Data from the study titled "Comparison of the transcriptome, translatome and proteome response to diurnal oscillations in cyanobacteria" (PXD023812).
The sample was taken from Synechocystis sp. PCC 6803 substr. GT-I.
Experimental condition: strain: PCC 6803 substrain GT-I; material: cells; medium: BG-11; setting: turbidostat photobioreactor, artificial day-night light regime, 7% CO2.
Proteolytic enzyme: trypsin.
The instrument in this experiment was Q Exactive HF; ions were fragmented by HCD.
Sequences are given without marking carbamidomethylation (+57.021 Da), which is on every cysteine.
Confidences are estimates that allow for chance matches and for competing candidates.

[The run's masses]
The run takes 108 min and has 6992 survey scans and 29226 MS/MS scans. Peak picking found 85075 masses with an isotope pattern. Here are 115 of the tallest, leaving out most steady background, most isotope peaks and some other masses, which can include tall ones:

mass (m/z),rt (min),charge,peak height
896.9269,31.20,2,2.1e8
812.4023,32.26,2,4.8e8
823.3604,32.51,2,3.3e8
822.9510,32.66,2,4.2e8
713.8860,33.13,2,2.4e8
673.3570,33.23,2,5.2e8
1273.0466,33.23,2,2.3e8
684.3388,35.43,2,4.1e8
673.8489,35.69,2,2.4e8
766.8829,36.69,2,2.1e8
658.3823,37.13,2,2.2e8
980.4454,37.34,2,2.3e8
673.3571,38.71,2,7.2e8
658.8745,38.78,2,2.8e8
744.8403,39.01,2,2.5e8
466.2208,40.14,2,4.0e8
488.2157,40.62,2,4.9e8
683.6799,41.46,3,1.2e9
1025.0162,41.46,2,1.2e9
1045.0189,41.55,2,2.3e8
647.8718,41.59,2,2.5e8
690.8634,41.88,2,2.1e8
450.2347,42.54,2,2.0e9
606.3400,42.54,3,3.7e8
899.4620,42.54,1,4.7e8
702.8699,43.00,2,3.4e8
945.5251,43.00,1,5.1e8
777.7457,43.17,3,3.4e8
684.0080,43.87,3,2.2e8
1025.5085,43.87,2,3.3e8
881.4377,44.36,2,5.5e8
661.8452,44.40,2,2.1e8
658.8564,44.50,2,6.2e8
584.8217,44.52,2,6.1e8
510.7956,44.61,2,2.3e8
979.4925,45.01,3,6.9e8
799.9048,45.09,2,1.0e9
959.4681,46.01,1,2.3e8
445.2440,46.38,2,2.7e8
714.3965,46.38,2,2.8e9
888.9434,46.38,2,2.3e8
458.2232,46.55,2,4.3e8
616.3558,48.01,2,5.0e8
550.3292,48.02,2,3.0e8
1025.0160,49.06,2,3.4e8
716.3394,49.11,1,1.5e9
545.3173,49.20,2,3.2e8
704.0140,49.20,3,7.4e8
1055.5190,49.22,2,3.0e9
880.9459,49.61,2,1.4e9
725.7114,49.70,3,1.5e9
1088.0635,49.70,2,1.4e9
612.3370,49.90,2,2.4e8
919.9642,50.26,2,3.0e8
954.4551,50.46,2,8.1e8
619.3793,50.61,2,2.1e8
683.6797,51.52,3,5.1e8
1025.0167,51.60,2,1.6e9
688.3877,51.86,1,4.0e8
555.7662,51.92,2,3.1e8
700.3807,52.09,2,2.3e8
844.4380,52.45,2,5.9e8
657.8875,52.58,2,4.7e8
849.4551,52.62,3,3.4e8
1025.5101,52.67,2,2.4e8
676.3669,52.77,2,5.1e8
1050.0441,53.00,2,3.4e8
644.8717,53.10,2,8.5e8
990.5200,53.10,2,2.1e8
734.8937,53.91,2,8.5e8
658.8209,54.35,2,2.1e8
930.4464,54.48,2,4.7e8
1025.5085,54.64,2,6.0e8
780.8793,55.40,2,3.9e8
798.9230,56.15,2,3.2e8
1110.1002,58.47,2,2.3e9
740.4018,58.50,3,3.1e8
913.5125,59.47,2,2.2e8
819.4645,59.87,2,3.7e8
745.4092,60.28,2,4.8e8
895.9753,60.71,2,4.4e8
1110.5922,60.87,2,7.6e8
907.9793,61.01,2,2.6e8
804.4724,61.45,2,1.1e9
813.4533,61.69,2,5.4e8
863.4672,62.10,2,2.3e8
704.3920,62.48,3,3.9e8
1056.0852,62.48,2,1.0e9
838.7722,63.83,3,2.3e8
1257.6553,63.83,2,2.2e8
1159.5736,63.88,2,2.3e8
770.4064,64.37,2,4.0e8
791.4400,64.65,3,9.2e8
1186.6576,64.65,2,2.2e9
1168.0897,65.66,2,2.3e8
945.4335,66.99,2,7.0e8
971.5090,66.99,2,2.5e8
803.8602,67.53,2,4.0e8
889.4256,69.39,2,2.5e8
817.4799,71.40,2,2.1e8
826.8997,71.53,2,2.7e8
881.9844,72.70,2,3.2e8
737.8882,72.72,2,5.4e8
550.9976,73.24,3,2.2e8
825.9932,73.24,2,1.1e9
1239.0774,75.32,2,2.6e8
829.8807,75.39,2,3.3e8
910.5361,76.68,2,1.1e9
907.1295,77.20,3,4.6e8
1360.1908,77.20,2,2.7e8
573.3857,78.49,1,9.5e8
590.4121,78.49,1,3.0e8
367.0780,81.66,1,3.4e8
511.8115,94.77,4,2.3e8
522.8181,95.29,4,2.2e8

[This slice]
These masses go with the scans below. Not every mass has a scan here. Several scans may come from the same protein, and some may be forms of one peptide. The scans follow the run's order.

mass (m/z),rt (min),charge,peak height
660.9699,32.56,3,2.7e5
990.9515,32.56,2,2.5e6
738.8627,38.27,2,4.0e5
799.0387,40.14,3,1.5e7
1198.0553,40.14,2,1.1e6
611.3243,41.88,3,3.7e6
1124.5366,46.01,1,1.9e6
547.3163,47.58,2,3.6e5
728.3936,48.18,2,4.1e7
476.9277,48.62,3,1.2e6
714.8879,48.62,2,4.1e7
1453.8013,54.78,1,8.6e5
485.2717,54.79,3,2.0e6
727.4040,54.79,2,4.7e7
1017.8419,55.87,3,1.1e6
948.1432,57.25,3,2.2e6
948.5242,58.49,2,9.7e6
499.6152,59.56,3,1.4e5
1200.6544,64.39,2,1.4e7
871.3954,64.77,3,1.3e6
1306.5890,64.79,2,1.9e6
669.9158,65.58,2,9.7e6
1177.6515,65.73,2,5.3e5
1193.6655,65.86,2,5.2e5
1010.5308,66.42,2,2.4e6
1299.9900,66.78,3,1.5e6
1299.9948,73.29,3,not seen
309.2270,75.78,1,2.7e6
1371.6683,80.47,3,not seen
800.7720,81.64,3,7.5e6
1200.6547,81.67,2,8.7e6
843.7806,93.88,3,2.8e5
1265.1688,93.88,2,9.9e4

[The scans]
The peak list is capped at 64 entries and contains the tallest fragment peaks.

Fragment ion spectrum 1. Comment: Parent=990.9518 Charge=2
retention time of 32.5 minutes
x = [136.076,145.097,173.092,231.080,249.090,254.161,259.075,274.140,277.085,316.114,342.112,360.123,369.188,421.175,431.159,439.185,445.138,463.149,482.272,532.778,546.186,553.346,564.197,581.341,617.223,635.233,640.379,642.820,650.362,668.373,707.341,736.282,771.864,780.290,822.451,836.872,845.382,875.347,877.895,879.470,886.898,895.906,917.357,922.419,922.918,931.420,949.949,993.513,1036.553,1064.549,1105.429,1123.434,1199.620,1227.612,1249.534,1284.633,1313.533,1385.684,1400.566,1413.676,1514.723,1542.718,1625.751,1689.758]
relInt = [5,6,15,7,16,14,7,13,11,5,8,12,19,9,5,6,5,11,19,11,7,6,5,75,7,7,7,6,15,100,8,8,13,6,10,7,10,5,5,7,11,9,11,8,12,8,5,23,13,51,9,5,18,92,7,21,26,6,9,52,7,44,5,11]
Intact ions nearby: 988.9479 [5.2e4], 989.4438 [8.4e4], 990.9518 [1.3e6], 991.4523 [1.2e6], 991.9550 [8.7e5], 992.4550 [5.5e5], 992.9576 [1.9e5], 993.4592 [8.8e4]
Marked peaks: b6 668.373 | b12 1227.612 | b5 581.341 | b14 1413.676 | b11 1064.549 | b15 1542.718 | y13 1313.533 | b10 993.513 | b13 1284.633 | b4 482.272 | b3 369.188 | a12 1199.620 | int(M(ox)T) 249.090 | b6-H2O 650.362 | y2-H2O 173.092 | b2 254.161 | b15++ 771.864 | a11 1036.553 | y3-H2O 274.140 | b18-NH3++ 922.918 | b11++ 532.778 | int(EM(ox)) 277.085 | b16 1689.758 | int(GEEM(ox)) 463.149 | b17-H2O++ 886.898 | y8 917.357 | b16++ 845.382 | b8 822.451 | y14 1400.566 | y4-H2O 421.175 | b17++ 895.906 | y7-H2O 736.282 | b18-H2O++ 922.419 | b14++ 707.341 | b18++ 931.420 | int(EM(ox)-H2O) 259.075 | b9 879.470 | int(M(ox)T-H2O) 231.080 | y13-CH4SO 1249.534 | a15 1514.723 | b16-NH3++ 836.872 | a6 640.379 | y4 439.185 | a14 1385.684 | a5 553.346 | b13++ 642.820 | b16-CH4SO 1625.751 | imm Y 136.076 | int(GEE) 316.114
Putative IDs:
- RPDIVSPGGNAYGEEM(ox)TAT 99%
Source protein: Allophycocyanin alpha chain (apcA, Q01951)

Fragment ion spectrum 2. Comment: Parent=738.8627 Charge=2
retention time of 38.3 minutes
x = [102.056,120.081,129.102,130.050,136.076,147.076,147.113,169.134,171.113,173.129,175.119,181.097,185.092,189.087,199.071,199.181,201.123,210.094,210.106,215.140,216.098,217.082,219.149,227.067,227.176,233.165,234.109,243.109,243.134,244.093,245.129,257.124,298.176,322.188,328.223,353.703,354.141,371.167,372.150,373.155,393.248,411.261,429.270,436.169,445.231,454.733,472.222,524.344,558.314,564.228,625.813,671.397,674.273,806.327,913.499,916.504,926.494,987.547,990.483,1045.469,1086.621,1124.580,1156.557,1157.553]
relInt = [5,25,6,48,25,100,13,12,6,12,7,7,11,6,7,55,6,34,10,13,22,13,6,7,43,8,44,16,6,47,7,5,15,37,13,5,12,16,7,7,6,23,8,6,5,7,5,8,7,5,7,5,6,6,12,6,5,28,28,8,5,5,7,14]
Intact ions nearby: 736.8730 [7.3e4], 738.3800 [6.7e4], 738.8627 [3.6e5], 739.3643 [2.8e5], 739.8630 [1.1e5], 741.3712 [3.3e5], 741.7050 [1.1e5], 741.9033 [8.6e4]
Marked peaks: y1 147.076 | a2 199.181 | y1-NH3 130.050 | int(EN) 244.093 | y2 234.109 | b2 227.176 | b4-H2O 411.261 | y2-H2O 216.098 | int(NQ) 243.109 | int(NQQ) 371.167 | y2-NH3 217.082 | int(IT) 215.140 | b3 328.223 | b8 913.499 | int(ENQ-H2O) 354.141 | b5-H2O 524.344 | b4 429.270 | int(ENQ) 372.150 | int(LE) 243.134 | y4 436.169 | y7 806.327 | y6-H2O 674.273 | int(TTLE) 445.231 | imm E 102.056 | y5 564.228 | b6 671.397 | int(QQ) 257.124
Putative IDs:
- LITTLENQQSS(fo)SQ 45%
- LITTLENQQS(fo)SSQ 45%
The peaks do not settle the modification site.
Source protein: Large-conductance mechanosensitive channel (mscL, P73553)

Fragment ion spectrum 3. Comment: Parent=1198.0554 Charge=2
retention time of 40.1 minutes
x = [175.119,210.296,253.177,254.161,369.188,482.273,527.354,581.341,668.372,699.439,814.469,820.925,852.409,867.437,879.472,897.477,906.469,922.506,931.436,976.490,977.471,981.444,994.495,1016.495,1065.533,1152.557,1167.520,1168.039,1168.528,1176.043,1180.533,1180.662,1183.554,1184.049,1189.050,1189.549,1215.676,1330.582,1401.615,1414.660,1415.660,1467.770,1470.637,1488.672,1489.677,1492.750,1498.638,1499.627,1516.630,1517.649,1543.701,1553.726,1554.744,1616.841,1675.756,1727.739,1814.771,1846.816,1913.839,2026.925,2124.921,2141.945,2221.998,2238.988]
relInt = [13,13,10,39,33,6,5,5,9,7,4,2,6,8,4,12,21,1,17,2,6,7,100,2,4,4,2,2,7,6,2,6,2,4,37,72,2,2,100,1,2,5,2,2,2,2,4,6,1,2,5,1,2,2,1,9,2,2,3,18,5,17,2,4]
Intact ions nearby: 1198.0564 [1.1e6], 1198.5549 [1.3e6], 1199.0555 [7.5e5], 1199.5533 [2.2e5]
Against scan 1, this peptide measures about 414.21 Da heavier. Shared peaks include that scan's b2, b3, b4, b5, b6 and b9. Shifted by that mass: scan 1's y13 to 1727.739 (y16 here), y14 to 1814.771 (y17 here).
Marked peaks: b10 994.495 | y12 1401.615 | precursor-NH3++ 1189.549 | b2 254.161 | precursor-H2O++ 1189.050 | b3 369.188 | y19 2026.925 | y20 2141.945 | y1 175.119 | b6 668.372 | y16 1727.739 | y8 981.444 | b10-NH3 977.471 | y7 852.409 | b4 482.273 | y13-NH3 1499.627 | b5 581.341 | b15 1543.701 | y20-NH3 2124.921 | y21 2238.988 | y13-H2O 1498.638 | b9 879.472 | b11 1065.533 | y18 1913.839 | y11 1330.582 | b10-H2O 976.490 | b14 isotope 1415.660 | y10 1167.520 | y17 1814.771 | b18 1846.816 | y13 1516.630 | b14 1414.660
Putative IDs:
- RPDIVSPGGN(deam)AYGEEMTATCLR 99%
Source protein: Allophycocyanin alpha chain (apcA, Q01951)

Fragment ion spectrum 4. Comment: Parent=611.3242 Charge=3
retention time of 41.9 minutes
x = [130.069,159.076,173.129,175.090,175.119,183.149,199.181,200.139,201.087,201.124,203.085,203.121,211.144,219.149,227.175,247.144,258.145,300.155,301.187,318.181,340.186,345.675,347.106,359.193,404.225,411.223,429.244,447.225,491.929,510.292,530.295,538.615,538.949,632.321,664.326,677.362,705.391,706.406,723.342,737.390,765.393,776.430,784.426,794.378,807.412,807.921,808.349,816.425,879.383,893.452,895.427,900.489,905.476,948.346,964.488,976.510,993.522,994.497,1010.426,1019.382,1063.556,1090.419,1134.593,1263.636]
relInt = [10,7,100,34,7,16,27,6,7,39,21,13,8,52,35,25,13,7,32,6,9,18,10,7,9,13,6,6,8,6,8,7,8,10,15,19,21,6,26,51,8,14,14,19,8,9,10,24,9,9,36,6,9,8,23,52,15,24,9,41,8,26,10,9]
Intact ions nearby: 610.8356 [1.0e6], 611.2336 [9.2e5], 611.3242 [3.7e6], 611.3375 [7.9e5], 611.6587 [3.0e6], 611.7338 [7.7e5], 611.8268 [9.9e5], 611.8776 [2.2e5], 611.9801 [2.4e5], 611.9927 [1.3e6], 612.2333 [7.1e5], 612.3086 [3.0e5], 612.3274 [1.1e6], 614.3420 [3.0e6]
Marked peaks: a2 173.129 | y13++ 737.390 | b2 201.124 | y15++ 816.425 | y8 964.488 | b14++ 705.391 | y15-CH4SO++ 784.426 | int(PIEA) 411.223 | b3 258.145 | y11++ 632.321 | y10 1134.593 | y11 1263.636 | y7 893.452 | int(PIE) 340.186 | y9 1063.556 | y6 765.393 | y15-H2O++ 807.412 | b4 359.193 | int(EAV) 300.155 | y7++ 447.225 | y8-CH4SO 900.489 | int(PIEAV) 510.292
Putative IDs:
- SLGTPIEAVAQSVREM(ox)K 99%
Source protein: Allophycocyanin alpha chain (apcA, Q01951)

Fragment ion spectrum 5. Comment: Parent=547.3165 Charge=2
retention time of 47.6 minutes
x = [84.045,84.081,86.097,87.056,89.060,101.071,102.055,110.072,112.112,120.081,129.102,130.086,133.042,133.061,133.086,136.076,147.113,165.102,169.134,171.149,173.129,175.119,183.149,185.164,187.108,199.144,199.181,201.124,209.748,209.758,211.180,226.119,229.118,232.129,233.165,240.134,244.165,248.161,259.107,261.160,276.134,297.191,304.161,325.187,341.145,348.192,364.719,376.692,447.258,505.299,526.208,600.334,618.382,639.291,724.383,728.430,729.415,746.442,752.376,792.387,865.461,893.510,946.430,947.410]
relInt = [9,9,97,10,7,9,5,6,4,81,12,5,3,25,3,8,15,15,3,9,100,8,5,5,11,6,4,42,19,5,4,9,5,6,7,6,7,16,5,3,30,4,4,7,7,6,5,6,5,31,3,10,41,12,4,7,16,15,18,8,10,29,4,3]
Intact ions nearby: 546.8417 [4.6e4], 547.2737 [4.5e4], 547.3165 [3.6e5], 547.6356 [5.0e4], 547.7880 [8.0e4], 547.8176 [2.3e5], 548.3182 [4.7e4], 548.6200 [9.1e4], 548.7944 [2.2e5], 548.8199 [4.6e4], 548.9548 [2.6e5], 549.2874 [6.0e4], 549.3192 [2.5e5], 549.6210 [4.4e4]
Marked peaks: a2 173.129 | imm L/I 86.097 | imm F 120.081 | b2 201.124 | y6 618.382 | y5 505.299 | int(FQ) 276.134 | y8 893.510 | y7-NH3 729.415 | y2 248.161 | y7 746.442 | y1 147.113 | y1-H2O 129.102 | imm Q 101.071 | imm K-NH3 84.081 | imm Q-NH3 84.045 | int(LF-CO) 233.165 | y7-H2O 728.430 | b3 348.192 | y1-NH3 130.086 | y7-H2O++ 364.719 | y8++ 447.258 | int(LF) 261.160
Putative IDs:
- SLFQIGSITK 99%
Source protein: D-alanyl-D-alanine carboxypeptidase (slr1924, P74474)

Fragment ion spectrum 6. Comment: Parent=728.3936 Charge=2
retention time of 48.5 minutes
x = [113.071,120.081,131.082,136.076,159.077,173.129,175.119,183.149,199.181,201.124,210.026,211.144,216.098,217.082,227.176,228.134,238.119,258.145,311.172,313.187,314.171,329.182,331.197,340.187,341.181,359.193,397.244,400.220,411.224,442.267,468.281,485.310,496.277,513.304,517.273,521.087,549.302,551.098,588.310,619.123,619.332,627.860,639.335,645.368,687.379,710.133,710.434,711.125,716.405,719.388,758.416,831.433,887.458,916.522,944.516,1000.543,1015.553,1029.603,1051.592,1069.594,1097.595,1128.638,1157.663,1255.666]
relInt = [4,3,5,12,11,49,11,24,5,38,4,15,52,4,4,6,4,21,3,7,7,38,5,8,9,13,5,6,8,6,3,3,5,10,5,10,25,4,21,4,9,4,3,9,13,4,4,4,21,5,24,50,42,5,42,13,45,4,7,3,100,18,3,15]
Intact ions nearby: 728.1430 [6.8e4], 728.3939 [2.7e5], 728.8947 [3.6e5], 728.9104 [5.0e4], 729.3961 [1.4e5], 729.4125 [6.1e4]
Relative to scan 4, this peptide measures about 376.18 Da lighter. The peaks in common include that scan's b2, b3 and b4. Shifted by that mass: that scan's y7 to 517.273 (y4 here), y8 to 588.310 (y5 here), y9 to 687.379 (y6 here), y10 to 758.416 (y7 here), y11 to 887.458 (y8 here).
Marked peaks: y10 1097.595 | a2 173.129 | y8 887.458 | b2 201.124 | y10++ 549.302 | int(PI-CO) 183.149 | y7 758.416 | y5 588.310 | b3 258.145 | int(PI) 211.144 | y12 1255.666 | y6 687.379 | b4 359.193 | y9 1000.543 | int(GT) 159.077 | y1 175.119 | y12-H2O++ 619.332 | b4-H2O 341.181 | int(PIE) 340.187 | int(PIEA) 411.224 | int(IEA) 314.171 | int(GT-CO) 131.082 | y4 517.273 | precursor-H2O++ 719.388 | a4 331.197
Putative IDs:
- SLGTPIEAVAQS(fo)VR 85%
Source protein: Allophycocyanin alpha chain (apcA, Q01951)

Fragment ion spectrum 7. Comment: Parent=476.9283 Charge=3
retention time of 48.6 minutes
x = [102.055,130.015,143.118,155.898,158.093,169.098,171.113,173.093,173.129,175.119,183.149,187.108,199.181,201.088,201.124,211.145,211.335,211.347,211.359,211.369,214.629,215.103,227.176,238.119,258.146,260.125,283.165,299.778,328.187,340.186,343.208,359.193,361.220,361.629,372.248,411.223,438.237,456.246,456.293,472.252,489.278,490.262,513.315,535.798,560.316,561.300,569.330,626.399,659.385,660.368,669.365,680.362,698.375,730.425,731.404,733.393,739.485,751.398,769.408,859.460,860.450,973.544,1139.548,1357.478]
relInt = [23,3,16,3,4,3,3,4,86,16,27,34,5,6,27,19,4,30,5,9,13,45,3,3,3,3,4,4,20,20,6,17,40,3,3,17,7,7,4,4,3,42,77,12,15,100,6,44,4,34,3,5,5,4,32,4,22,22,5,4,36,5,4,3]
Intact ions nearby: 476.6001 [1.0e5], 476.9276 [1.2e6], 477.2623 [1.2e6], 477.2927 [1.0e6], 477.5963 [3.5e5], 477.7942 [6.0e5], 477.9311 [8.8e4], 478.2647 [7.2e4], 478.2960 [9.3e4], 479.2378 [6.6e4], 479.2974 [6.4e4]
Compared with scan 6, this peptide measures about 27.01 Da lighter. The peaks in common include scan 6's b2, b3, b4 and y1. Moved by the same mass: scan 6's y4 to 490.262, y5 to 561.300, y6 to 660.368, y7 to 731.404, y8 to 860.450.
Marked peaks: y5 561.300 | a2 173.129 | y4 490.262 | y3 361.220 | y8 860.450 | int(SV) 187.108 | y6 660.368 | y7 731.404 | b2 201.124 | int(PI-CO) 183.149 | imm E 102.055 | b8-H2O 751.398 | int(PIE) 340.186 | int(PI) 211.145 | b4 359.193 | int(PIEA) 411.223 | y1 175.119 | int(LG-CO) 143.118 | y10++ 535.798 | b5-H2O 438.237 | b5 456.246 | int(EA) 201.088 | y3-H2O 343.208 | b6 569.330 | b8 769.408 | b7 698.375 | b7-H2O 680.362 | y4-H2O 472.252 | int(EA-CO) 173.093 | y1-NH3 158.093 | int(LG) 171.113 | b3 258.146 | int(SV-H2O) 169.098
Putative IDs:
- SLGTPIEAVAQ(deam)SVR 99%
Source protein: Allophycocyanin alpha chain (apcA, Q01951)

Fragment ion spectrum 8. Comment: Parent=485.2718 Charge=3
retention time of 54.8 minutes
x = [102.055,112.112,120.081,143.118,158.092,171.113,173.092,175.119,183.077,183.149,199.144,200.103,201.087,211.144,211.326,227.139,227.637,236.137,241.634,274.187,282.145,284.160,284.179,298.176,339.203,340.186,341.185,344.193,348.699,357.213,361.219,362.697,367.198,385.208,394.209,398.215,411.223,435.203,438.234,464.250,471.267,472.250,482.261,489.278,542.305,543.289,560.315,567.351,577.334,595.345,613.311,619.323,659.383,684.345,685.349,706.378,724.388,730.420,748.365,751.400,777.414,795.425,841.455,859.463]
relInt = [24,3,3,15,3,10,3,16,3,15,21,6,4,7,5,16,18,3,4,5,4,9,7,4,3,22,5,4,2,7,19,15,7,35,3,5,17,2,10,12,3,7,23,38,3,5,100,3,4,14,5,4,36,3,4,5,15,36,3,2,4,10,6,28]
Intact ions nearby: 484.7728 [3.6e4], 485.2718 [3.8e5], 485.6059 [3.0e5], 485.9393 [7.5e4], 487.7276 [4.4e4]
Marked peaks: y5 560.315 | y4 489.278 | y7 730.420 | y6 659.383 | b4 385.208 | y8 859.463 | imm E 102.055 | b5 482.261 | int(PIE) 340.186 | a2 199.144 | y3 361.219 | int(PIEA) 411.223 | y1 175.119 | b2 227.139 | int(LG-CO) 143.118 | int(PI-CO) 183.149 | b7 724.388 | b6 595.345 | b5-H2O 464.250 | b8 795.425 | int(LG) 171.113 | b3 284.160 | int(PI) 211.144 | a4 357.213 | b4-H2O 367.198 | y4-NH3 472.250 | y8-H2O 841.455 | int(AQ) 200.103 | b7-H2O 706.378 | y5-NH3 543.289 | y2 274.187 | int(EA) 201.087 | y3-NH3 344.193 | b6-H2O 577.334 | b8-H2O 777.414 | int(EA-CO) 173.092 | a6 567.351 | int(EA-H2O) 183.077 | y4-H2O 471.267 | y5-H2O 542.305 | y4-H2O++ 236.137 | y1-NH3 158.092
Putative IDs:
- (+26)-SLGTPIEAVAQSVR 90%
Source protein: Allophycocyanin alpha chain (apcA, Q01951)

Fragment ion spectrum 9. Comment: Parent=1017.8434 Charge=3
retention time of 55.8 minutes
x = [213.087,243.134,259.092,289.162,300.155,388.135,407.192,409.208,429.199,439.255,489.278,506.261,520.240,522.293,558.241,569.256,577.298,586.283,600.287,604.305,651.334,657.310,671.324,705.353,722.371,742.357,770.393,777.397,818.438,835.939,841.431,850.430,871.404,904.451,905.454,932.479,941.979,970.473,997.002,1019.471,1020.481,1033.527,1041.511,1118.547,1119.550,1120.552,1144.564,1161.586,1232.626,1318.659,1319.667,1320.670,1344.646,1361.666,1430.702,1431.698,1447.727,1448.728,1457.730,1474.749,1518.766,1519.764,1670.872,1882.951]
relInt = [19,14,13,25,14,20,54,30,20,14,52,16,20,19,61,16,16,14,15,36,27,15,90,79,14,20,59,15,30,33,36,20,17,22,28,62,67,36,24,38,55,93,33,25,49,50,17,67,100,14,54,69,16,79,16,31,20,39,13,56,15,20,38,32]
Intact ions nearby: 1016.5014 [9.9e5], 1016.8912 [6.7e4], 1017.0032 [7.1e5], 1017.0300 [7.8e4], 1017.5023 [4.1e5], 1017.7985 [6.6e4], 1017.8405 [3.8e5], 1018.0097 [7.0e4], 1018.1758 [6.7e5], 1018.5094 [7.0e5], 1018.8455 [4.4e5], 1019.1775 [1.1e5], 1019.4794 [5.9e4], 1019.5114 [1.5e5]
Marked peaks: y11 1232.626 | y9 1033.527 | b6 671.324 | y12 1361.666 | y6 705.353 | y17++ 941.979 | y10 1161.586 | y8 932.479 | b5 558.241 | b7 770.393 | y13 1474.749 | y4 489.278 | y15 1670.872 | b8 841.431 | b9 970.473 | y5 604.305 | b10 1041.511 | y15++ 835.939 | y17 1882.951 | int(PDPV) 409.208 | y7 818.438 | int(PDPVLE) 651.334 | y2 289.162 | y18-H2O++ 997.002 | b4 429.199 | int(EEE) 388.135 | int(PDPVL) 522.293 | int(PD) 213.087 | y10-NH3 1144.564 | y12-NH3 1344.646 | int(EI) 243.134 | int(PVLE) 439.255 | b3 300.155 | y13-NH3 1457.730 | int(EE) 259.092
Putative IDs:
- AVEEEIVAEAQPDPVLEAQTNLTDSINR 99%
Source protein: Large-conductance mechanosensitive channel (mscL, P73553)

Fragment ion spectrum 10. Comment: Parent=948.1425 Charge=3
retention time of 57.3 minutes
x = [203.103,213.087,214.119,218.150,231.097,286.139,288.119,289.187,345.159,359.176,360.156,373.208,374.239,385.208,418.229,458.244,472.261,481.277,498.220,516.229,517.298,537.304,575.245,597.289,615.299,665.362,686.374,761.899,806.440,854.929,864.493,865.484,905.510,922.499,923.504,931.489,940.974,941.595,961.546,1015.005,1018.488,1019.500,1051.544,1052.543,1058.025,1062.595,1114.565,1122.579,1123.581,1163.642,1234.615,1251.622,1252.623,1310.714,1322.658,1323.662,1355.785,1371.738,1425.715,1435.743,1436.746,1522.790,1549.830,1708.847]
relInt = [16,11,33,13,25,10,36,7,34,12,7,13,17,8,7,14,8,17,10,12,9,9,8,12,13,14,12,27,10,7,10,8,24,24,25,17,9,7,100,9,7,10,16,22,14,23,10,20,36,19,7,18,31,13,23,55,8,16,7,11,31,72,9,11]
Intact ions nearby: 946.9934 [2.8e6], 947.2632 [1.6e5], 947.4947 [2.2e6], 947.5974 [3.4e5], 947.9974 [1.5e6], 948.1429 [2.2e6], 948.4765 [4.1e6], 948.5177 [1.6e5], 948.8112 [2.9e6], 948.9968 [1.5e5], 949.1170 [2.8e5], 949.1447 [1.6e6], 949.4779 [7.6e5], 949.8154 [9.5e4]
Marked peaks: y9 961.546 | y14 1522.790 | b3 288.119 | y14++ 761.899 | b2 231.097 | y10 1062.595 | y11 1163.642 | y9++ 481.277 | a2 203.103 | y20++ 1058.025 | y2 218.150 | y12 1310.714 | b6 615.299 | b5 516.229 | b6-H2O 597.289 | b2-H2O 213.087 | y16 1708.847 | b5-H2O 498.220 | y21++ 1114.565 | y8 864.493 | int(GID) 286.139 | y18++ 940.974 | y5 517.298 | int(GIDV) 385.208 | y3 289.187 | y16++ 854.929 | y4 418.229 | int(PDF) 360.156
Putative IDs:
- TEGIDVLSFTAGEPDFTTPPHIVEAAK 99%
Source protein: Aspartate aminotransferase (aspC, Q55128)
Further peaks fit a co-eluting peptide: VNMLLAEAEGSLGAYGVAK (2+), giving b2 214.119 | b3 345.159 | y4 374.239 | b4 458.244 | y5 537.304 | y7 665.362 | y9 865.484 | y10 922.499 | y11 1051.544 | y12 1122.579 | y13 1251.622 | y14 1322.658 | y15 1435.743

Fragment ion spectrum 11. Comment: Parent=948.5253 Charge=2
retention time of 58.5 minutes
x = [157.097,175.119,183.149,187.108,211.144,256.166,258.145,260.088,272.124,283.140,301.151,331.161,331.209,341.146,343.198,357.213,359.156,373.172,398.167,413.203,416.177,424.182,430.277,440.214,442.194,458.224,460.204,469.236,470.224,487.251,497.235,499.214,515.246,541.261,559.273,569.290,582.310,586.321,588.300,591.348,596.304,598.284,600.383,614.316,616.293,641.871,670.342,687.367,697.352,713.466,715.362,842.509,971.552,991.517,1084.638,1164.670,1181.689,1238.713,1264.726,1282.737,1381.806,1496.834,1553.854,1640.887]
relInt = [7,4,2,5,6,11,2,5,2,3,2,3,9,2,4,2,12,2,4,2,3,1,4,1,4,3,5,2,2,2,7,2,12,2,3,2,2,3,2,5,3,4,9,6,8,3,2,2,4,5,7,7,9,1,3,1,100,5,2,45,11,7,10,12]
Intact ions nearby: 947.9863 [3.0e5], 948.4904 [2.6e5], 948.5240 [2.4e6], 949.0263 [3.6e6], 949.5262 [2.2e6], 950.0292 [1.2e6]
Marked peaks: y11 1181.689 | y12 1282.737 | y16 1640.887 | b6 515.246 | int(VSGD) 359.156 | y13 1381.806 | b3 256.166 | y15 1553.854 | y9 971.552 | y6 600.383 | y3 331.209 | b2 157.097 | y14 1496.834 | y8 842.509 | b6-H2O 497.235 | b8 715.362 | int(PI) 211.144 | b7 614.316 | y7 713.466 | int(SGD) 260.088 | y11++ 591.348 | int(VS) 187.108 | y4 430.277 | b4 343.198 | y1 175.119 | b8-H2O 697.352 | y10 1084.638 | b7-H2O 596.304 | y12++ 641.871 | a7 586.321 | int(PI-CO) 183.149 | int(GDVT) 373.172 | a8 687.367 | int(GDV) 272.124 | a6 487.251 | int(DVTP) 413.203 | y12-H2O 1264.726 | int(PIEEI) 582.310 | y11-NH3 1164.670
Putative IDs:
- GVVSGDVTPIEEIGLVGVR 99%
Source protein: Allophycocyanin alpha chain (apcA, Q01951)

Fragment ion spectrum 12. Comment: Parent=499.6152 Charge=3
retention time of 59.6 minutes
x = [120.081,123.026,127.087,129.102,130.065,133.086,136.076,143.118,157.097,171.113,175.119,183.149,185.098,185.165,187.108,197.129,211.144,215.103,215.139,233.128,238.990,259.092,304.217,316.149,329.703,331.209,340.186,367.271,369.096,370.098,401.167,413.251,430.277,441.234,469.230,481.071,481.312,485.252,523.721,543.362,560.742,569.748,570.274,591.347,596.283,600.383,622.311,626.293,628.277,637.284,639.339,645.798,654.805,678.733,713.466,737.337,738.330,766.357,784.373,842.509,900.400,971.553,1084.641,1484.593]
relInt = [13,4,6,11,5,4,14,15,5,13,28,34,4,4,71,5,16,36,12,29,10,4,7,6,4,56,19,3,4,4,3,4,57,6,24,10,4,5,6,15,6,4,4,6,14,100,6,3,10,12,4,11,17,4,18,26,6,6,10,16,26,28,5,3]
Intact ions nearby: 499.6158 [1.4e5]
Compared with scan 11, the neutral mass is about 399.21 Da lighter. Shared peaks include scan 11's y3, y4, y6, y7, y8, y9, y10 and y11++. Shifted by that mass: that scan's b7 to 215.103 (b2 here), b8 to 316.149 (b3 here).
Marked peaks: y6 600.383 | a2 187.108 | y4 430.277 | y3 331.209 | b2 215.103 | int(PI-CO) 183.149 | y1 175.119 | y9 971.553 | int(PIEE) 469.230 | int(PIE) 340.186 | y7 713.466 | int(PI) 211.144 | y8 842.509 | int(IG-CO) 143.118 | y5 543.362 | int(IG) 171.113 | int(VG-CO) 129.102 | b7 784.373 | y11++ 591.347 | b3 316.149 | int(TPIE) 441.234 | b7-H2O 766.357 | y10 1084.641 | int(VG) 157.097 | int(PIEEIG) 639.339 | y4-NH3 413.251 | int(EE) 259.092
Putative IDs:
- DVTPIEEIGLVGVR 99%
Source protein: Allophycocyanin alpha chain (apcA, Q01951)

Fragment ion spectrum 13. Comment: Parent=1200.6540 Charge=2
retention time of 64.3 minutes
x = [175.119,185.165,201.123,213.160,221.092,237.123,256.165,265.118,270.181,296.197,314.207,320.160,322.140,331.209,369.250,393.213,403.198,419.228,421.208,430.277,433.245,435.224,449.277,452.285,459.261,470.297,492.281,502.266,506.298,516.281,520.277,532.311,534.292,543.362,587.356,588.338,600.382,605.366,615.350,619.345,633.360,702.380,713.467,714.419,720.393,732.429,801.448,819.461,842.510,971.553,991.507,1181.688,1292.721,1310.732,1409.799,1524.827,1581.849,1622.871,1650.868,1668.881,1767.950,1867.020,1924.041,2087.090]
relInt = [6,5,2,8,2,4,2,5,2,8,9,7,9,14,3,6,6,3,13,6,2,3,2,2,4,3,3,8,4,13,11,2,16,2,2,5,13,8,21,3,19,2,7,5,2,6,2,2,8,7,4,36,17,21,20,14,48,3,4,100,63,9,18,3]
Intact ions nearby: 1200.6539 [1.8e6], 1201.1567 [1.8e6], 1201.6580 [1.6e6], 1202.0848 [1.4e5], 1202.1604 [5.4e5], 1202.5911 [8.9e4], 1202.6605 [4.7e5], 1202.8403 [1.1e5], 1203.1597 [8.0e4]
Relative to scan 11, the neutral mass is about 504.26 Da heavier. The peaks in common include scan 11's y1, y3, y4, y6, y7, y8, y9 and y11.
Marked peaks: y16 1668.881 | y17 1767.950 | y15 1581.849 | y11 1181.688 | y12 1310.732 | b6-H2O 615.350 | y13 1409.799 | b6 633.360 | y19 1924.041 | y12-H2O 1292.721 | b5 534.292 | y14 1524.827 | y3 331.209 | int(VTYG) 421.208 | y6 600.382 | b5-H2O 516.281 | int(TYG) 322.140 | b3 314.207 | y18 1867.020 | b2 213.160 | y8 842.510 | a6 605.366 | b3-H2O 296.197 | y7 713.467 | int(YGV) 320.160 | y9 971.553 | b7 732.429 | y4 430.277 | y1 175.119 | b7-H2O 714.419 | a2 185.165 | int(TY) 265.118 | int(TY-CO) 237.123 | a5 506.298 | y16-H2O 1650.868 | b4-H2O 459.261 | b10 991.507 | int(YGVV) 419.228 | y20 2087.090 | int(LVGV) 369.250 | b8-H2O 801.448 | b8 819.461 | int(GLV) 270.181 | int(GVV) 256.165 | y5 543.362 | int(YG) 221.092 | int(VT) 201.123
Putative IDs:
- LVTYGVVSGDVT(fo)PIEEIGLVGVR 90%
Source protein: Allophycocyanin alpha chain (apcA, Q01951)

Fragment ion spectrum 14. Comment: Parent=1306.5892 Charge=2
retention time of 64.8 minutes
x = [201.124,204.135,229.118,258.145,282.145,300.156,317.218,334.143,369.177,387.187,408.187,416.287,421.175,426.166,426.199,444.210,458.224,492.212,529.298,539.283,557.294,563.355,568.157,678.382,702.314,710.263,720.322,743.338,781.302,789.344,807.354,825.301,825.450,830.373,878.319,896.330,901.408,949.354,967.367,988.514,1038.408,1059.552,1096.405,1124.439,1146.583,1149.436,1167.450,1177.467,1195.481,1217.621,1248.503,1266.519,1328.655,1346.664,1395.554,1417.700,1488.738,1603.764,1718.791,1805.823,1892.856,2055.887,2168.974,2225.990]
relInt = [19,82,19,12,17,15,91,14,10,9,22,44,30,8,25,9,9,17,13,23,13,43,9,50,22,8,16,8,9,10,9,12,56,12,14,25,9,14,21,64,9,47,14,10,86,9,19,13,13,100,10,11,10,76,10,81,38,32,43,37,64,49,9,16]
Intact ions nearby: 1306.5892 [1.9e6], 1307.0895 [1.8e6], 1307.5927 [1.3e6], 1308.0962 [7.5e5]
Marked peaks: y11 1217.621 | y3 317.218 | y10 1146.583 | y2 204.135 | y13 1417.700 | y12 1346.664 | y18 1892.856 | y8 988.514 | y7 825.450 | y6 678.382 | y19 2055.887 | y9 1059.552 | y4 416.287 | y5 563.355 | y16 1718.791 | y14 1488.738 | y17 1805.823 | y15 1603.764 | int(SGLM(diox)) 421.175 | b5-H2O 426.199 | b6-H2O 539.283 | b7-H2O 702.314 | b2 229.118 | a2 201.124 | b3-H2O 282.145 | y21 2225.990 | b7 720.322 | b3 300.156 | int(GLM(diox)) 334.143 | b6 557.294 | a6 529.298 | b12 1195.481 | b12-H2O 1177.467 | int(VAS) 258.145 | b13 1266.519 | b13-H2O 1248.503 | b14 1395.554 | b11 1124.439 | b4-H2O 369.177 | y12-H2O 1328.655 | b8-H2O 789.344 | b4 387.187 | y20 2168.974 | b8 807.354 | b5 444.210 | int(YFD) 426.166
Putative IDs:
- EVASGLM(diox)SSDDAAEASAYFDFVIGK 90%
Source protein: Allophycocyanin alpha chain (apcA, Q01951)

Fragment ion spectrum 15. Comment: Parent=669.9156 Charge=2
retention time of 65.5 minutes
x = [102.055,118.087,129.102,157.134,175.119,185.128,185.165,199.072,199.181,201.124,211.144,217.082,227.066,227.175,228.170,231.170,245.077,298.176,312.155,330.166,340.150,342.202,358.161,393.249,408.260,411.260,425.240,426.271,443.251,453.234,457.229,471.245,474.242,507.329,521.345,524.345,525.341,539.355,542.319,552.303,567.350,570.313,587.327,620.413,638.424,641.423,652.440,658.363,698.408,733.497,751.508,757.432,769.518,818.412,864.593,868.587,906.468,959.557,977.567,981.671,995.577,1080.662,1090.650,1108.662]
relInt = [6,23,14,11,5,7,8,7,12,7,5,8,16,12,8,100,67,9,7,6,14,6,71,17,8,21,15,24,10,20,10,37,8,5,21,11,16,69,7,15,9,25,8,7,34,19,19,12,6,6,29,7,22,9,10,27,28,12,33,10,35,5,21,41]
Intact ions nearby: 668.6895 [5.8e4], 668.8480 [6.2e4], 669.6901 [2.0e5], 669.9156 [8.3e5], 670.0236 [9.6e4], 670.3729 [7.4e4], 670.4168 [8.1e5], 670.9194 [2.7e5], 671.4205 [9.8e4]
Marked peaks: y2 231.170 | b3 358.161 | b2 245.077 | b10 1108.662 | b4 471.245 | b9 995.577 | b9-H2O 977.567 | y7-H2O 751.508 | y8 868.587 | b5 570.313 | int(KPLS) 426.271 | y1 118.087 | y7 769.518 | int(PLSI) 411.260 | b10-H2O 1090.650 | b4-H2O 453.234 | y6 641.423 | b2-H2O 227.066 | b5-H2O 552.303 | b3-H2O 340.150 | int(LI-CO) 199.181 | int(LI) 227.175 | int(PLSIL) 524.345 | y9 981.671 | a4 443.251 | int(PLS) 298.176 | int(VK) 228.170 | a2 217.082 | int(LS) 201.124 | a5 542.319 | a3 330.166 | a1 102.055 | int(DLI) 342.202 | b6 698.408 | a10 1080.662 | int(PL) 211.144
Putative IDs:
- EDLIVKPLSILV 99%
Source protein: UPF0150 protein ssr1765 (ssr1765, P72913)

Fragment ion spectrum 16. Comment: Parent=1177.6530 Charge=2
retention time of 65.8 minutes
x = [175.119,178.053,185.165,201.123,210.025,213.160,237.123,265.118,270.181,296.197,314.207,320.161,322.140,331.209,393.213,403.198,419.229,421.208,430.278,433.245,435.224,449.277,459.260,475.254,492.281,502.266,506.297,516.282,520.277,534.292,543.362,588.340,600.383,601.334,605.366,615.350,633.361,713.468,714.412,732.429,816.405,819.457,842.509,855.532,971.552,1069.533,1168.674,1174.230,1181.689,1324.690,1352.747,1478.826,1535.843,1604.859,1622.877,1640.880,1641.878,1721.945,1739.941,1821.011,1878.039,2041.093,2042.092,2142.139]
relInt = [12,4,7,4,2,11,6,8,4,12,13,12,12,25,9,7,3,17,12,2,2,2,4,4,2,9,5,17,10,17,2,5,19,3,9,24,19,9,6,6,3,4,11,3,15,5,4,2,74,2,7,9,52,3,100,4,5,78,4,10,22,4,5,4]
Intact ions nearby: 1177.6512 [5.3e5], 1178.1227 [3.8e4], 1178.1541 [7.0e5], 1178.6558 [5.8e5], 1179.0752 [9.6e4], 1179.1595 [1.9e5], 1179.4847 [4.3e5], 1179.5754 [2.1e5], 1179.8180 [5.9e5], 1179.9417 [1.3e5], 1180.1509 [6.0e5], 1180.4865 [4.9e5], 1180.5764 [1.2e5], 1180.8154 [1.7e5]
Against scan 13, the neutral mass is about 46.00 Da lighter. Shared peaks include scan 13's y3, y4, y5, y6, y7, y8, y9 and y11. Moved by the same mass: scan 13's y14 to 1478.826, y15 to 1535.843, y16 to 1622.877, y17 to 1721.945, y18 to 1821.011.
Marked peaks: y16 1622.877 | y17 1721.945 | y11 1181.689 | y15 1535.843 | y3 331.209 | b6-H2O 615.350 | y19 1878.039 | b6 633.361 | y6 600.383 | b5-H2O 516.282 | b5 534.292 | int(VTYG) 421.208 | y9 971.552 | b3 314.207 | int(TYG) 322.140 | y4 430.278 | int(YGV) 320.161 | y1 175.119 | b3-H2O 296.197 | b2 213.160 | y8 842.509 | y18 1821.011 | y14 1478.826 | a6 605.366 | y7 713.468 | int(TY) 265.118 | a2 185.165 | b7-H2O 714.412 | int(TY-CO) 237.123 | b7 732.429 | y20 isotope 2042.092 | a5 506.297 | int(GLV) 270.181 | b4-H2O 459.260 | int(VT) 201.123 | y21 2142.139 | b8 819.457 | y20 2041.093 | int(YGVV) 419.229 | y16-H2O 1604.859 | y5 543.362
Putative IDs:
- LVTYGVVSGD(-h2o)VTPIEEIGLVGVR 85%
- LVTYGVVSGDVT(-h2o)PIEEIGLVGVR 5%
The peaks do not settle the modification site.
Source protein: Allophycocyanin alpha chain (apcA, Q01951)

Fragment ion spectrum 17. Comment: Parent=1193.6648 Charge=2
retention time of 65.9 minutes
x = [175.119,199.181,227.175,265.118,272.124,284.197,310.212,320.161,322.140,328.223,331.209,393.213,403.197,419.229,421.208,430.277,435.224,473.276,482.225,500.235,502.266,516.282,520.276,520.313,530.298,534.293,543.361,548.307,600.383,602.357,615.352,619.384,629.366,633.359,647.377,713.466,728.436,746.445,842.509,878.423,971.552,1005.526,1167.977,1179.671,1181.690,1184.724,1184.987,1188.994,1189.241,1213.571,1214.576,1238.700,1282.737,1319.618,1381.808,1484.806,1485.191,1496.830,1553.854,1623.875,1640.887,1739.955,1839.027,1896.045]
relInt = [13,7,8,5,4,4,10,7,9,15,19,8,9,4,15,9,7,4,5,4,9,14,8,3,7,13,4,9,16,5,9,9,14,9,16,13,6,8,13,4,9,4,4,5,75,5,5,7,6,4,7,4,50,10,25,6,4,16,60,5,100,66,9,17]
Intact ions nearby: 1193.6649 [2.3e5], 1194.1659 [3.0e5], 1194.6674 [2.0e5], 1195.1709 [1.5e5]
Marked peaks: no ion series assigned
Putative IDs: no peptide assigned

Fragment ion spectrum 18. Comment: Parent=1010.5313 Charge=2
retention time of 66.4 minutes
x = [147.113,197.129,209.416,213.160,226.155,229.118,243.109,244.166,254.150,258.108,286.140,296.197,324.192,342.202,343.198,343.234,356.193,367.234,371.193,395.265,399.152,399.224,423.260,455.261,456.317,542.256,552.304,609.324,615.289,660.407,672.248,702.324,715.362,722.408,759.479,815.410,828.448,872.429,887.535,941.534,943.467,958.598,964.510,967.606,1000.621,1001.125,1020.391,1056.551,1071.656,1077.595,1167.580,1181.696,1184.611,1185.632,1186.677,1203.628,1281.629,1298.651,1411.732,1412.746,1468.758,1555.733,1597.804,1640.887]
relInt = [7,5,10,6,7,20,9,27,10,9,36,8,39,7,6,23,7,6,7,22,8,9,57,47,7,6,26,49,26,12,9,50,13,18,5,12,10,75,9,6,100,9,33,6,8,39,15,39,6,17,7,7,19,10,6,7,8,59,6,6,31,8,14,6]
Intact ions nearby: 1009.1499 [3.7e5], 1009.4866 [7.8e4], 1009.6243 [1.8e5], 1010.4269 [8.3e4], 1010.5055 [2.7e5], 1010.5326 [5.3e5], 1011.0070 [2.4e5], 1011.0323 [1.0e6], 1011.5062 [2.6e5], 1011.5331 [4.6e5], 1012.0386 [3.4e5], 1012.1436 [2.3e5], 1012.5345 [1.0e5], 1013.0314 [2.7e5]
Marked peaks: y9 943.467 | y8 872.429 | y12 1298.651 | b4 423.260 | y6 702.324 | b6 609.324 | y4 455.261 | y10 1056.551 | b3 324.192 | int(VEG) 286.140 | b9 964.510 | y14 1468.758 | y2 244.166 | y5 615.289 | b5 552.304 | a4 395.265 | int(VE) 229.118 | y11 1184.611 | b7 722.408 | b10 1077.595 | y15 1597.804 | y7 815.410 | int(NQ) 243.109 | int(IVEG) 399.224 | a3 296.197 | y12-NH3 1281.629 | int(INQ) 356.193 | y11-NH3 1167.580 | int(IVE) 342.202 | y1 147.113 | y2-H2O 226.155 | y13 isotope 1412.746 | int(VI) 213.160 | y13 1411.732
Putative IDs:
- (pyro)-QVIVEGINQIAGLSCPNPK 99%
Source protein: Aspartate aminotransferase (aspC, Q55128)

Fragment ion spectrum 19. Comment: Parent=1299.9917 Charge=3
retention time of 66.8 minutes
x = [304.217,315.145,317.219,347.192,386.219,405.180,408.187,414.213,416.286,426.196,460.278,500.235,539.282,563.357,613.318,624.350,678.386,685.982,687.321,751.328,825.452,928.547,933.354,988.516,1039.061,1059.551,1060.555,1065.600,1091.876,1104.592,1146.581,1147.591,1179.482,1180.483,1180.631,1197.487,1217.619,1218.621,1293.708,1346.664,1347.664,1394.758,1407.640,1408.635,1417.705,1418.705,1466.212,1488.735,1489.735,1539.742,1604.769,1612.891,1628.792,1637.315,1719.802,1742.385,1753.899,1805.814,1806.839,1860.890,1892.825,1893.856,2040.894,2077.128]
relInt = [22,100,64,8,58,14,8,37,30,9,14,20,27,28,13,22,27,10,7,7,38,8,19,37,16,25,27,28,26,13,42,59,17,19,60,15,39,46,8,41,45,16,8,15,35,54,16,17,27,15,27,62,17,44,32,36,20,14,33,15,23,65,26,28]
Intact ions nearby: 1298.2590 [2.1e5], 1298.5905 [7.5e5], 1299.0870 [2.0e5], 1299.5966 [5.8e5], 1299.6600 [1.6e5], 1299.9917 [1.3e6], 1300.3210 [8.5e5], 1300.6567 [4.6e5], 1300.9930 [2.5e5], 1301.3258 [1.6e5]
Marked peaks: b3 315.145 | y10 1180.631 | a4 386.219 | y28++ 1637.315 | b4 414.213 | y30++ 1742.385 | y9 1065.600 | y18 2077.128 | b14 1604.769 | b6 624.350 | y15 1753.899 | y28-NH3++ 1628.792 | y12 1394.758 | y18++ 1039.061 | y4 460.278 | y8 928.547 | y3 347.192 | y11 1293.708 | int(PVFYDE) 751.328
Putative IDs:
- AWGVPIPVFYDEETSEPLLTEETIN(deam)HVQQIIAEK at M+1 90%
Source protein: Isoleucine--tRNA ligase (ileS, P73505)

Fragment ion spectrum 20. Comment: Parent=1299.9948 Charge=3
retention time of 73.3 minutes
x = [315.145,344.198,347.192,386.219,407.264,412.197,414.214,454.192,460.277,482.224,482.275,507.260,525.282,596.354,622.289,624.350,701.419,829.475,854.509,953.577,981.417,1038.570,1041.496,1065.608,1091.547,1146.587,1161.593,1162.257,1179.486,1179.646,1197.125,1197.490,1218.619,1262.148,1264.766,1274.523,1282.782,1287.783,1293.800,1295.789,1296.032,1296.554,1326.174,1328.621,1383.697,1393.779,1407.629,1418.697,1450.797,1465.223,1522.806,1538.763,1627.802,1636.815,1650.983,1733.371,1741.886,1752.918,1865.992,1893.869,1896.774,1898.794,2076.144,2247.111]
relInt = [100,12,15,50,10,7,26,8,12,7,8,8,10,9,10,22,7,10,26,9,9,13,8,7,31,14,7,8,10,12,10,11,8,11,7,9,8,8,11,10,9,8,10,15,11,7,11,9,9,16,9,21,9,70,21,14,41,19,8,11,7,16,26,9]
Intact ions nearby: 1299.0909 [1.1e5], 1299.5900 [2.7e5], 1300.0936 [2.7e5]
Marked peaks: b3 315.145 | y28++ 1636.815 | a4 386.219 | y30++ 1741.886 | y18 2076.144 | b4 414.214 | b6 624.350 | y26++ 1538.763 | y15 1752.918 | y25++ 1465.223 | y3 347.192 | y30-NH3++ 1733.371 | y18++ 1038.570 | y10 1179.646 | int(PVF) 344.198 | y4 460.277 | y24++ 1383.697 | int(PVFYD) 622.289 | y7 829.475 | int(VPIP) 407.264 | y23++ 1326.174 | y21++ 1197.125 | a6 596.354 | y28-H2O++ 1627.802 | y13 1522.806 | int(PVFY) 507.260 | y16 1865.992 | y6 701.419 | y12 1393.779 | y9 1065.608
Putative IDs:
- AWGVPIPVFYDEETSEPLLTEETINHVQQIIAEK at M+2 99%
Source protein: Isoleucine--tRNA ligase (ileS, P73505)

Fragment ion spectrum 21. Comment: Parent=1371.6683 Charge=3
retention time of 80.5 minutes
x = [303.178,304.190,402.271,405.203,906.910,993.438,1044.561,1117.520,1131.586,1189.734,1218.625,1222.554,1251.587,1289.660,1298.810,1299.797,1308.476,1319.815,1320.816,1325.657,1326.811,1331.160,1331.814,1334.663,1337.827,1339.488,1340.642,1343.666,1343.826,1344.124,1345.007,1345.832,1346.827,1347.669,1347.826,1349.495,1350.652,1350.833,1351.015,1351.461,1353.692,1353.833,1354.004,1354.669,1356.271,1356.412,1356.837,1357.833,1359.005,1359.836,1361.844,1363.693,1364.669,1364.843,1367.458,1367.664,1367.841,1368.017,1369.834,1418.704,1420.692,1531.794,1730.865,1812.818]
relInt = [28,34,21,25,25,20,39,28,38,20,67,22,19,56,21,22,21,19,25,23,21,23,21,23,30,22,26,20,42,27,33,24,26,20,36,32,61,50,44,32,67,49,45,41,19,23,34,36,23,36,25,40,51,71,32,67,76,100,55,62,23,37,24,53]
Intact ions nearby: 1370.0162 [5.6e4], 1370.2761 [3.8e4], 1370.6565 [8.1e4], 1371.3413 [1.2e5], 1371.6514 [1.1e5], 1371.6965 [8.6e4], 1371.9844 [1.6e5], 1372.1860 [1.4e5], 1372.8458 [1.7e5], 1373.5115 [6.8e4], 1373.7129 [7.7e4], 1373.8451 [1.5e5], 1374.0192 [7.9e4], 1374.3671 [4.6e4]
Marked peaks: no ion series assigned
Putative IDs: no peptide assigned

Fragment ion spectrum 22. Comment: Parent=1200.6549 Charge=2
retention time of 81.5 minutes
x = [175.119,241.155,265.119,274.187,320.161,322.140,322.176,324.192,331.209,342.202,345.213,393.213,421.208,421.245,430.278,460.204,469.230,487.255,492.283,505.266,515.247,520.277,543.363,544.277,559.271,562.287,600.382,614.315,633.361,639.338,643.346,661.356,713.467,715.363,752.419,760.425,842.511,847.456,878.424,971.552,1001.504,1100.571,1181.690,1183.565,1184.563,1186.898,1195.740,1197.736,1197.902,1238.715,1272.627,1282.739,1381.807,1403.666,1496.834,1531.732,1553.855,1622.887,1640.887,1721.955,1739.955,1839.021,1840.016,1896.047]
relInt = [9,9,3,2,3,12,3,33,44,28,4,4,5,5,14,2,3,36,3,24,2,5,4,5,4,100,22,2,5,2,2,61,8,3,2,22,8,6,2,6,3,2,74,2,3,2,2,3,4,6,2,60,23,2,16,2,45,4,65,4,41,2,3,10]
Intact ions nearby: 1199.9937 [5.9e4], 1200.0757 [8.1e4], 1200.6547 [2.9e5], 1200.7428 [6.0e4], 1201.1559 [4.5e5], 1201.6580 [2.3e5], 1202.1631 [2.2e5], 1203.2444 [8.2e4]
Same precursor as scan 13, but 17 min later. A modification may sit on another residue here, which would move the fragments between the two sites. Shared peaks include that scan's y3, y4, y5, y6, y7, y8, y9 and y11.
Marked peaks: b5 562.287 | y11 1181.690 | y16 1640.887 | b6 661.356 | y12 1282.739 | y15 1553.855 | y3 331.209 | y17 1739.955 | b4-H2O 487.255 | b3-H2O 324.192 | b3 342.202 | b4 505.266 | y13 1381.807 | b7 760.425 | y6 600.382 | y14 1496.834 | y4 430.278 | int(TYG) 322.140 | y19 1896.047 | y1 175.119 | b2 241.155 | y8 842.511 | y7 713.467 | b8 847.456 | y9 971.552 | int(VTYG) 421.208 | y12-NH3++ 633.361 | b5-H2O 544.277 | y5 543.363 | y16-H2O 1622.887 | y17-H2O 1721.955 | int(YGV) 320.161 | y18 isotope 1840.016 | b10-H2O 1001.504 | int(TY) 265.119 | int(PIEE) 469.230 | b6-H2O 643.346 | y18 1839.021 | b11-H2O 1100.571 | y2 274.187 | int(PIEEIG) 639.338
Putative IDs:
- (fo)-LVTYGVVSGDVTPIEEIGLVGVR 85%
Source protein: Allophycocyanin alpha chain (apcA, Q01951)

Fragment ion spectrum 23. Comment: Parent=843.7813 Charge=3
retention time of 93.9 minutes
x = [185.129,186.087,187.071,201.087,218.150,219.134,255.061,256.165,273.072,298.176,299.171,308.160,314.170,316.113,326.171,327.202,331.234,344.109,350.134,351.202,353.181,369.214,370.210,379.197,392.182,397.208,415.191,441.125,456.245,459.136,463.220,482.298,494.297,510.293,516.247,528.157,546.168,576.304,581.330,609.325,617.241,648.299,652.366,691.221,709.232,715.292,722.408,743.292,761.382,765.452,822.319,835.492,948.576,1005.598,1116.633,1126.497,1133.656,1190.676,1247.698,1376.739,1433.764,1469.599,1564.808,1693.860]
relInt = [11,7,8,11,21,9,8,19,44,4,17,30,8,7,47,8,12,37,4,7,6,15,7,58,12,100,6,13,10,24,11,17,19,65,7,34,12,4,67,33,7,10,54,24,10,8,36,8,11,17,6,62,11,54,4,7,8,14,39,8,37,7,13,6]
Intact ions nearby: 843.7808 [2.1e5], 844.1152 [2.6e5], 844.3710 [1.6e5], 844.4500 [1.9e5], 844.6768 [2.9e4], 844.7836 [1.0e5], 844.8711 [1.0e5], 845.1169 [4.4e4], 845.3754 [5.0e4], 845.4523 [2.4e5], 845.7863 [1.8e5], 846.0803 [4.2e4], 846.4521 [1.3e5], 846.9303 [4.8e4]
Marked peaks: b4 397.208 | b6 581.330 | b5 510.293 | y7 835.492 | b4-H2O 379.197 | y9 1005.598 | b7 652.366 | b3 326.171 | y12 1247.698 | y14 1433.764 | y6 722.408 | y5 609.325 | b3-H2O 308.160 | y2 218.150 | y4 494.297 | int(AIA) 256.165 | a5 482.298 | int(QGI) 299.171 | b8 765.452 | a4 369.214 | y11 1190.676 | y15 1564.808 | int(LDY) 392.182 | y3 331.234 | int(AE) 201.087 | int(AI) 185.129 | y8 948.576 | int(DYLA) 463.220 | int(GE) 187.071 | y10 1133.656 | y13 1376.739 | int(AIAA) 327.202 | int(LAE) 314.170 | int(GQ) 186.087 | y16 1693.860 | y10-NH3 1116.633 | a3 298.176
Putative IDs:
- (pyro)-QLTAIAALAEMGEGGQGILLDYLAK 99%
Source protein: Ycf53-like protein (sll0558, P72583)

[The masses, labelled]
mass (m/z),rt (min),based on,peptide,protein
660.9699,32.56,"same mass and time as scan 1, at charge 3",RPDIVSPGGNAYGEEM(ox)TAT,apcA
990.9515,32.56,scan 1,RPDIVSPGGNAYGEEM(ox)TAT,apcA
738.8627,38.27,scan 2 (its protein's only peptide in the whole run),LITTLENQQSS(fo)SQ (site uncertain),mscL (rests on one peptide)
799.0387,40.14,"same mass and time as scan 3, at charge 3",RPDIVSPGGN(deam)AYGEEMTATCLR,apcA
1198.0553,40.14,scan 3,RPDIVSPGGN(deam)AYGEEMTATCLR,apcA
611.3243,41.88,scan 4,SLGTPIEAVAQSVREM(ox)K,apcA
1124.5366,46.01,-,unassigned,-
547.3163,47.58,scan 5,SLFQIGSITK,D-alanyl-D-alanine carboxypeptidase (P74474)
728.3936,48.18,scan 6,SLGTPIEAVAQS(fo)VR,apcA
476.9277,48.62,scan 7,SLGTPIEAVAQ(deam)SVR,apcA
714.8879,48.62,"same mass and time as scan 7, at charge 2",SLGTPIEAVAQ(deam)SVR,apcA
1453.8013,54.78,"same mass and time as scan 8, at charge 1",(+26)-SLGTPIEAVAQSVR,apcA
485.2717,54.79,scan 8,(+26)-SLGTPIEAVAQSVR,apcA
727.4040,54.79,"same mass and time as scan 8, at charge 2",(+26)-SLGTPIEAVAQSVR,apcA
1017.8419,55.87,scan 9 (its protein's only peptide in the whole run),AVEEEIVAEAQPDPVLEAQTNLTDSINR,mscL (rests on one peptide)
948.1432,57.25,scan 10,TEGIDVLSFTAGEPDFTTPPHIVEAAK,aspC
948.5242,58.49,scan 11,GVVSGDVTPIEEIGLVGVR,apcA
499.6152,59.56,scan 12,DVTPIEEIGLVGVR,apcA
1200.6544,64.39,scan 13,LVTYGVVSGDVT(fo)PIEEIGLVGVR,apcA
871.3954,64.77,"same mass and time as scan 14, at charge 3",EVASGLM(diox)SSDDAAEASAYFDFVIGK,apcA
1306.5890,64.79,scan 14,EVASGLM(diox)SSDDAAEASAYFDFVIGK,apcA
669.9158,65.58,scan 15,EDLIVKPLSILV,ssr1765
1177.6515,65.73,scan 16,LVTYGVVSGD(-h2o)VTPIEEIGLVGVR (site uncertain),apcA
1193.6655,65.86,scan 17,unassigned,-
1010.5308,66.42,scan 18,(pyro)-QVIVEGINQIAGLSCPNPK,aspC
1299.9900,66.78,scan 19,AWGVPIPVFYDEETSEPLLTEETIN(deam)HVQQIIAEK at M+1,ileS
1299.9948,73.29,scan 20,AWGVPIPVFYDEETSEPLLTEETINHVQQIIAEK at M+2,ileS
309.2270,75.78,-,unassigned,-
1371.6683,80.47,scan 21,unassigned,-
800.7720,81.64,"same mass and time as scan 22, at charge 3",(fo)-LVTYGVVSGDVTPIEEIGLVGVR,apcA
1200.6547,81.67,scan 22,(fo)-LVTYGVVSGDVTPIEEIGLVGVR,apcA
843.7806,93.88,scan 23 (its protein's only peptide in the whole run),(pyro)-QLTAIAALAEMGEGGQGILLDYLAK,sll0558 (rests on one peptide)
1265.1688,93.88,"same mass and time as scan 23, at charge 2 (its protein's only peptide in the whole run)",(pyro)-QLTAIAALAEMGEGGQGILLDYLAK,sll0558 (rests on one peptide)

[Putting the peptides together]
- Scans 1, 3, 4, 6, 7, 8, 11, 12, 13, 14, 16 and 22: 8 peptides of Allophycocyanin alpha chain (apcA, Q01951). These scans cover residues 62-83, 91-113 and 118-159 of its 161 residues.
- Scans 2 and 9: 2 peptides of Large-conductance mechanosensitive channel (mscL, P73553). These scans cover residues 105-145 of its 145 residues.
- Scans 10 and 18: 2 peptides of Aspartate aminotransferase (aspC, Q55128). These scans cover residues 27-53 and 302-320 of its 389 residues.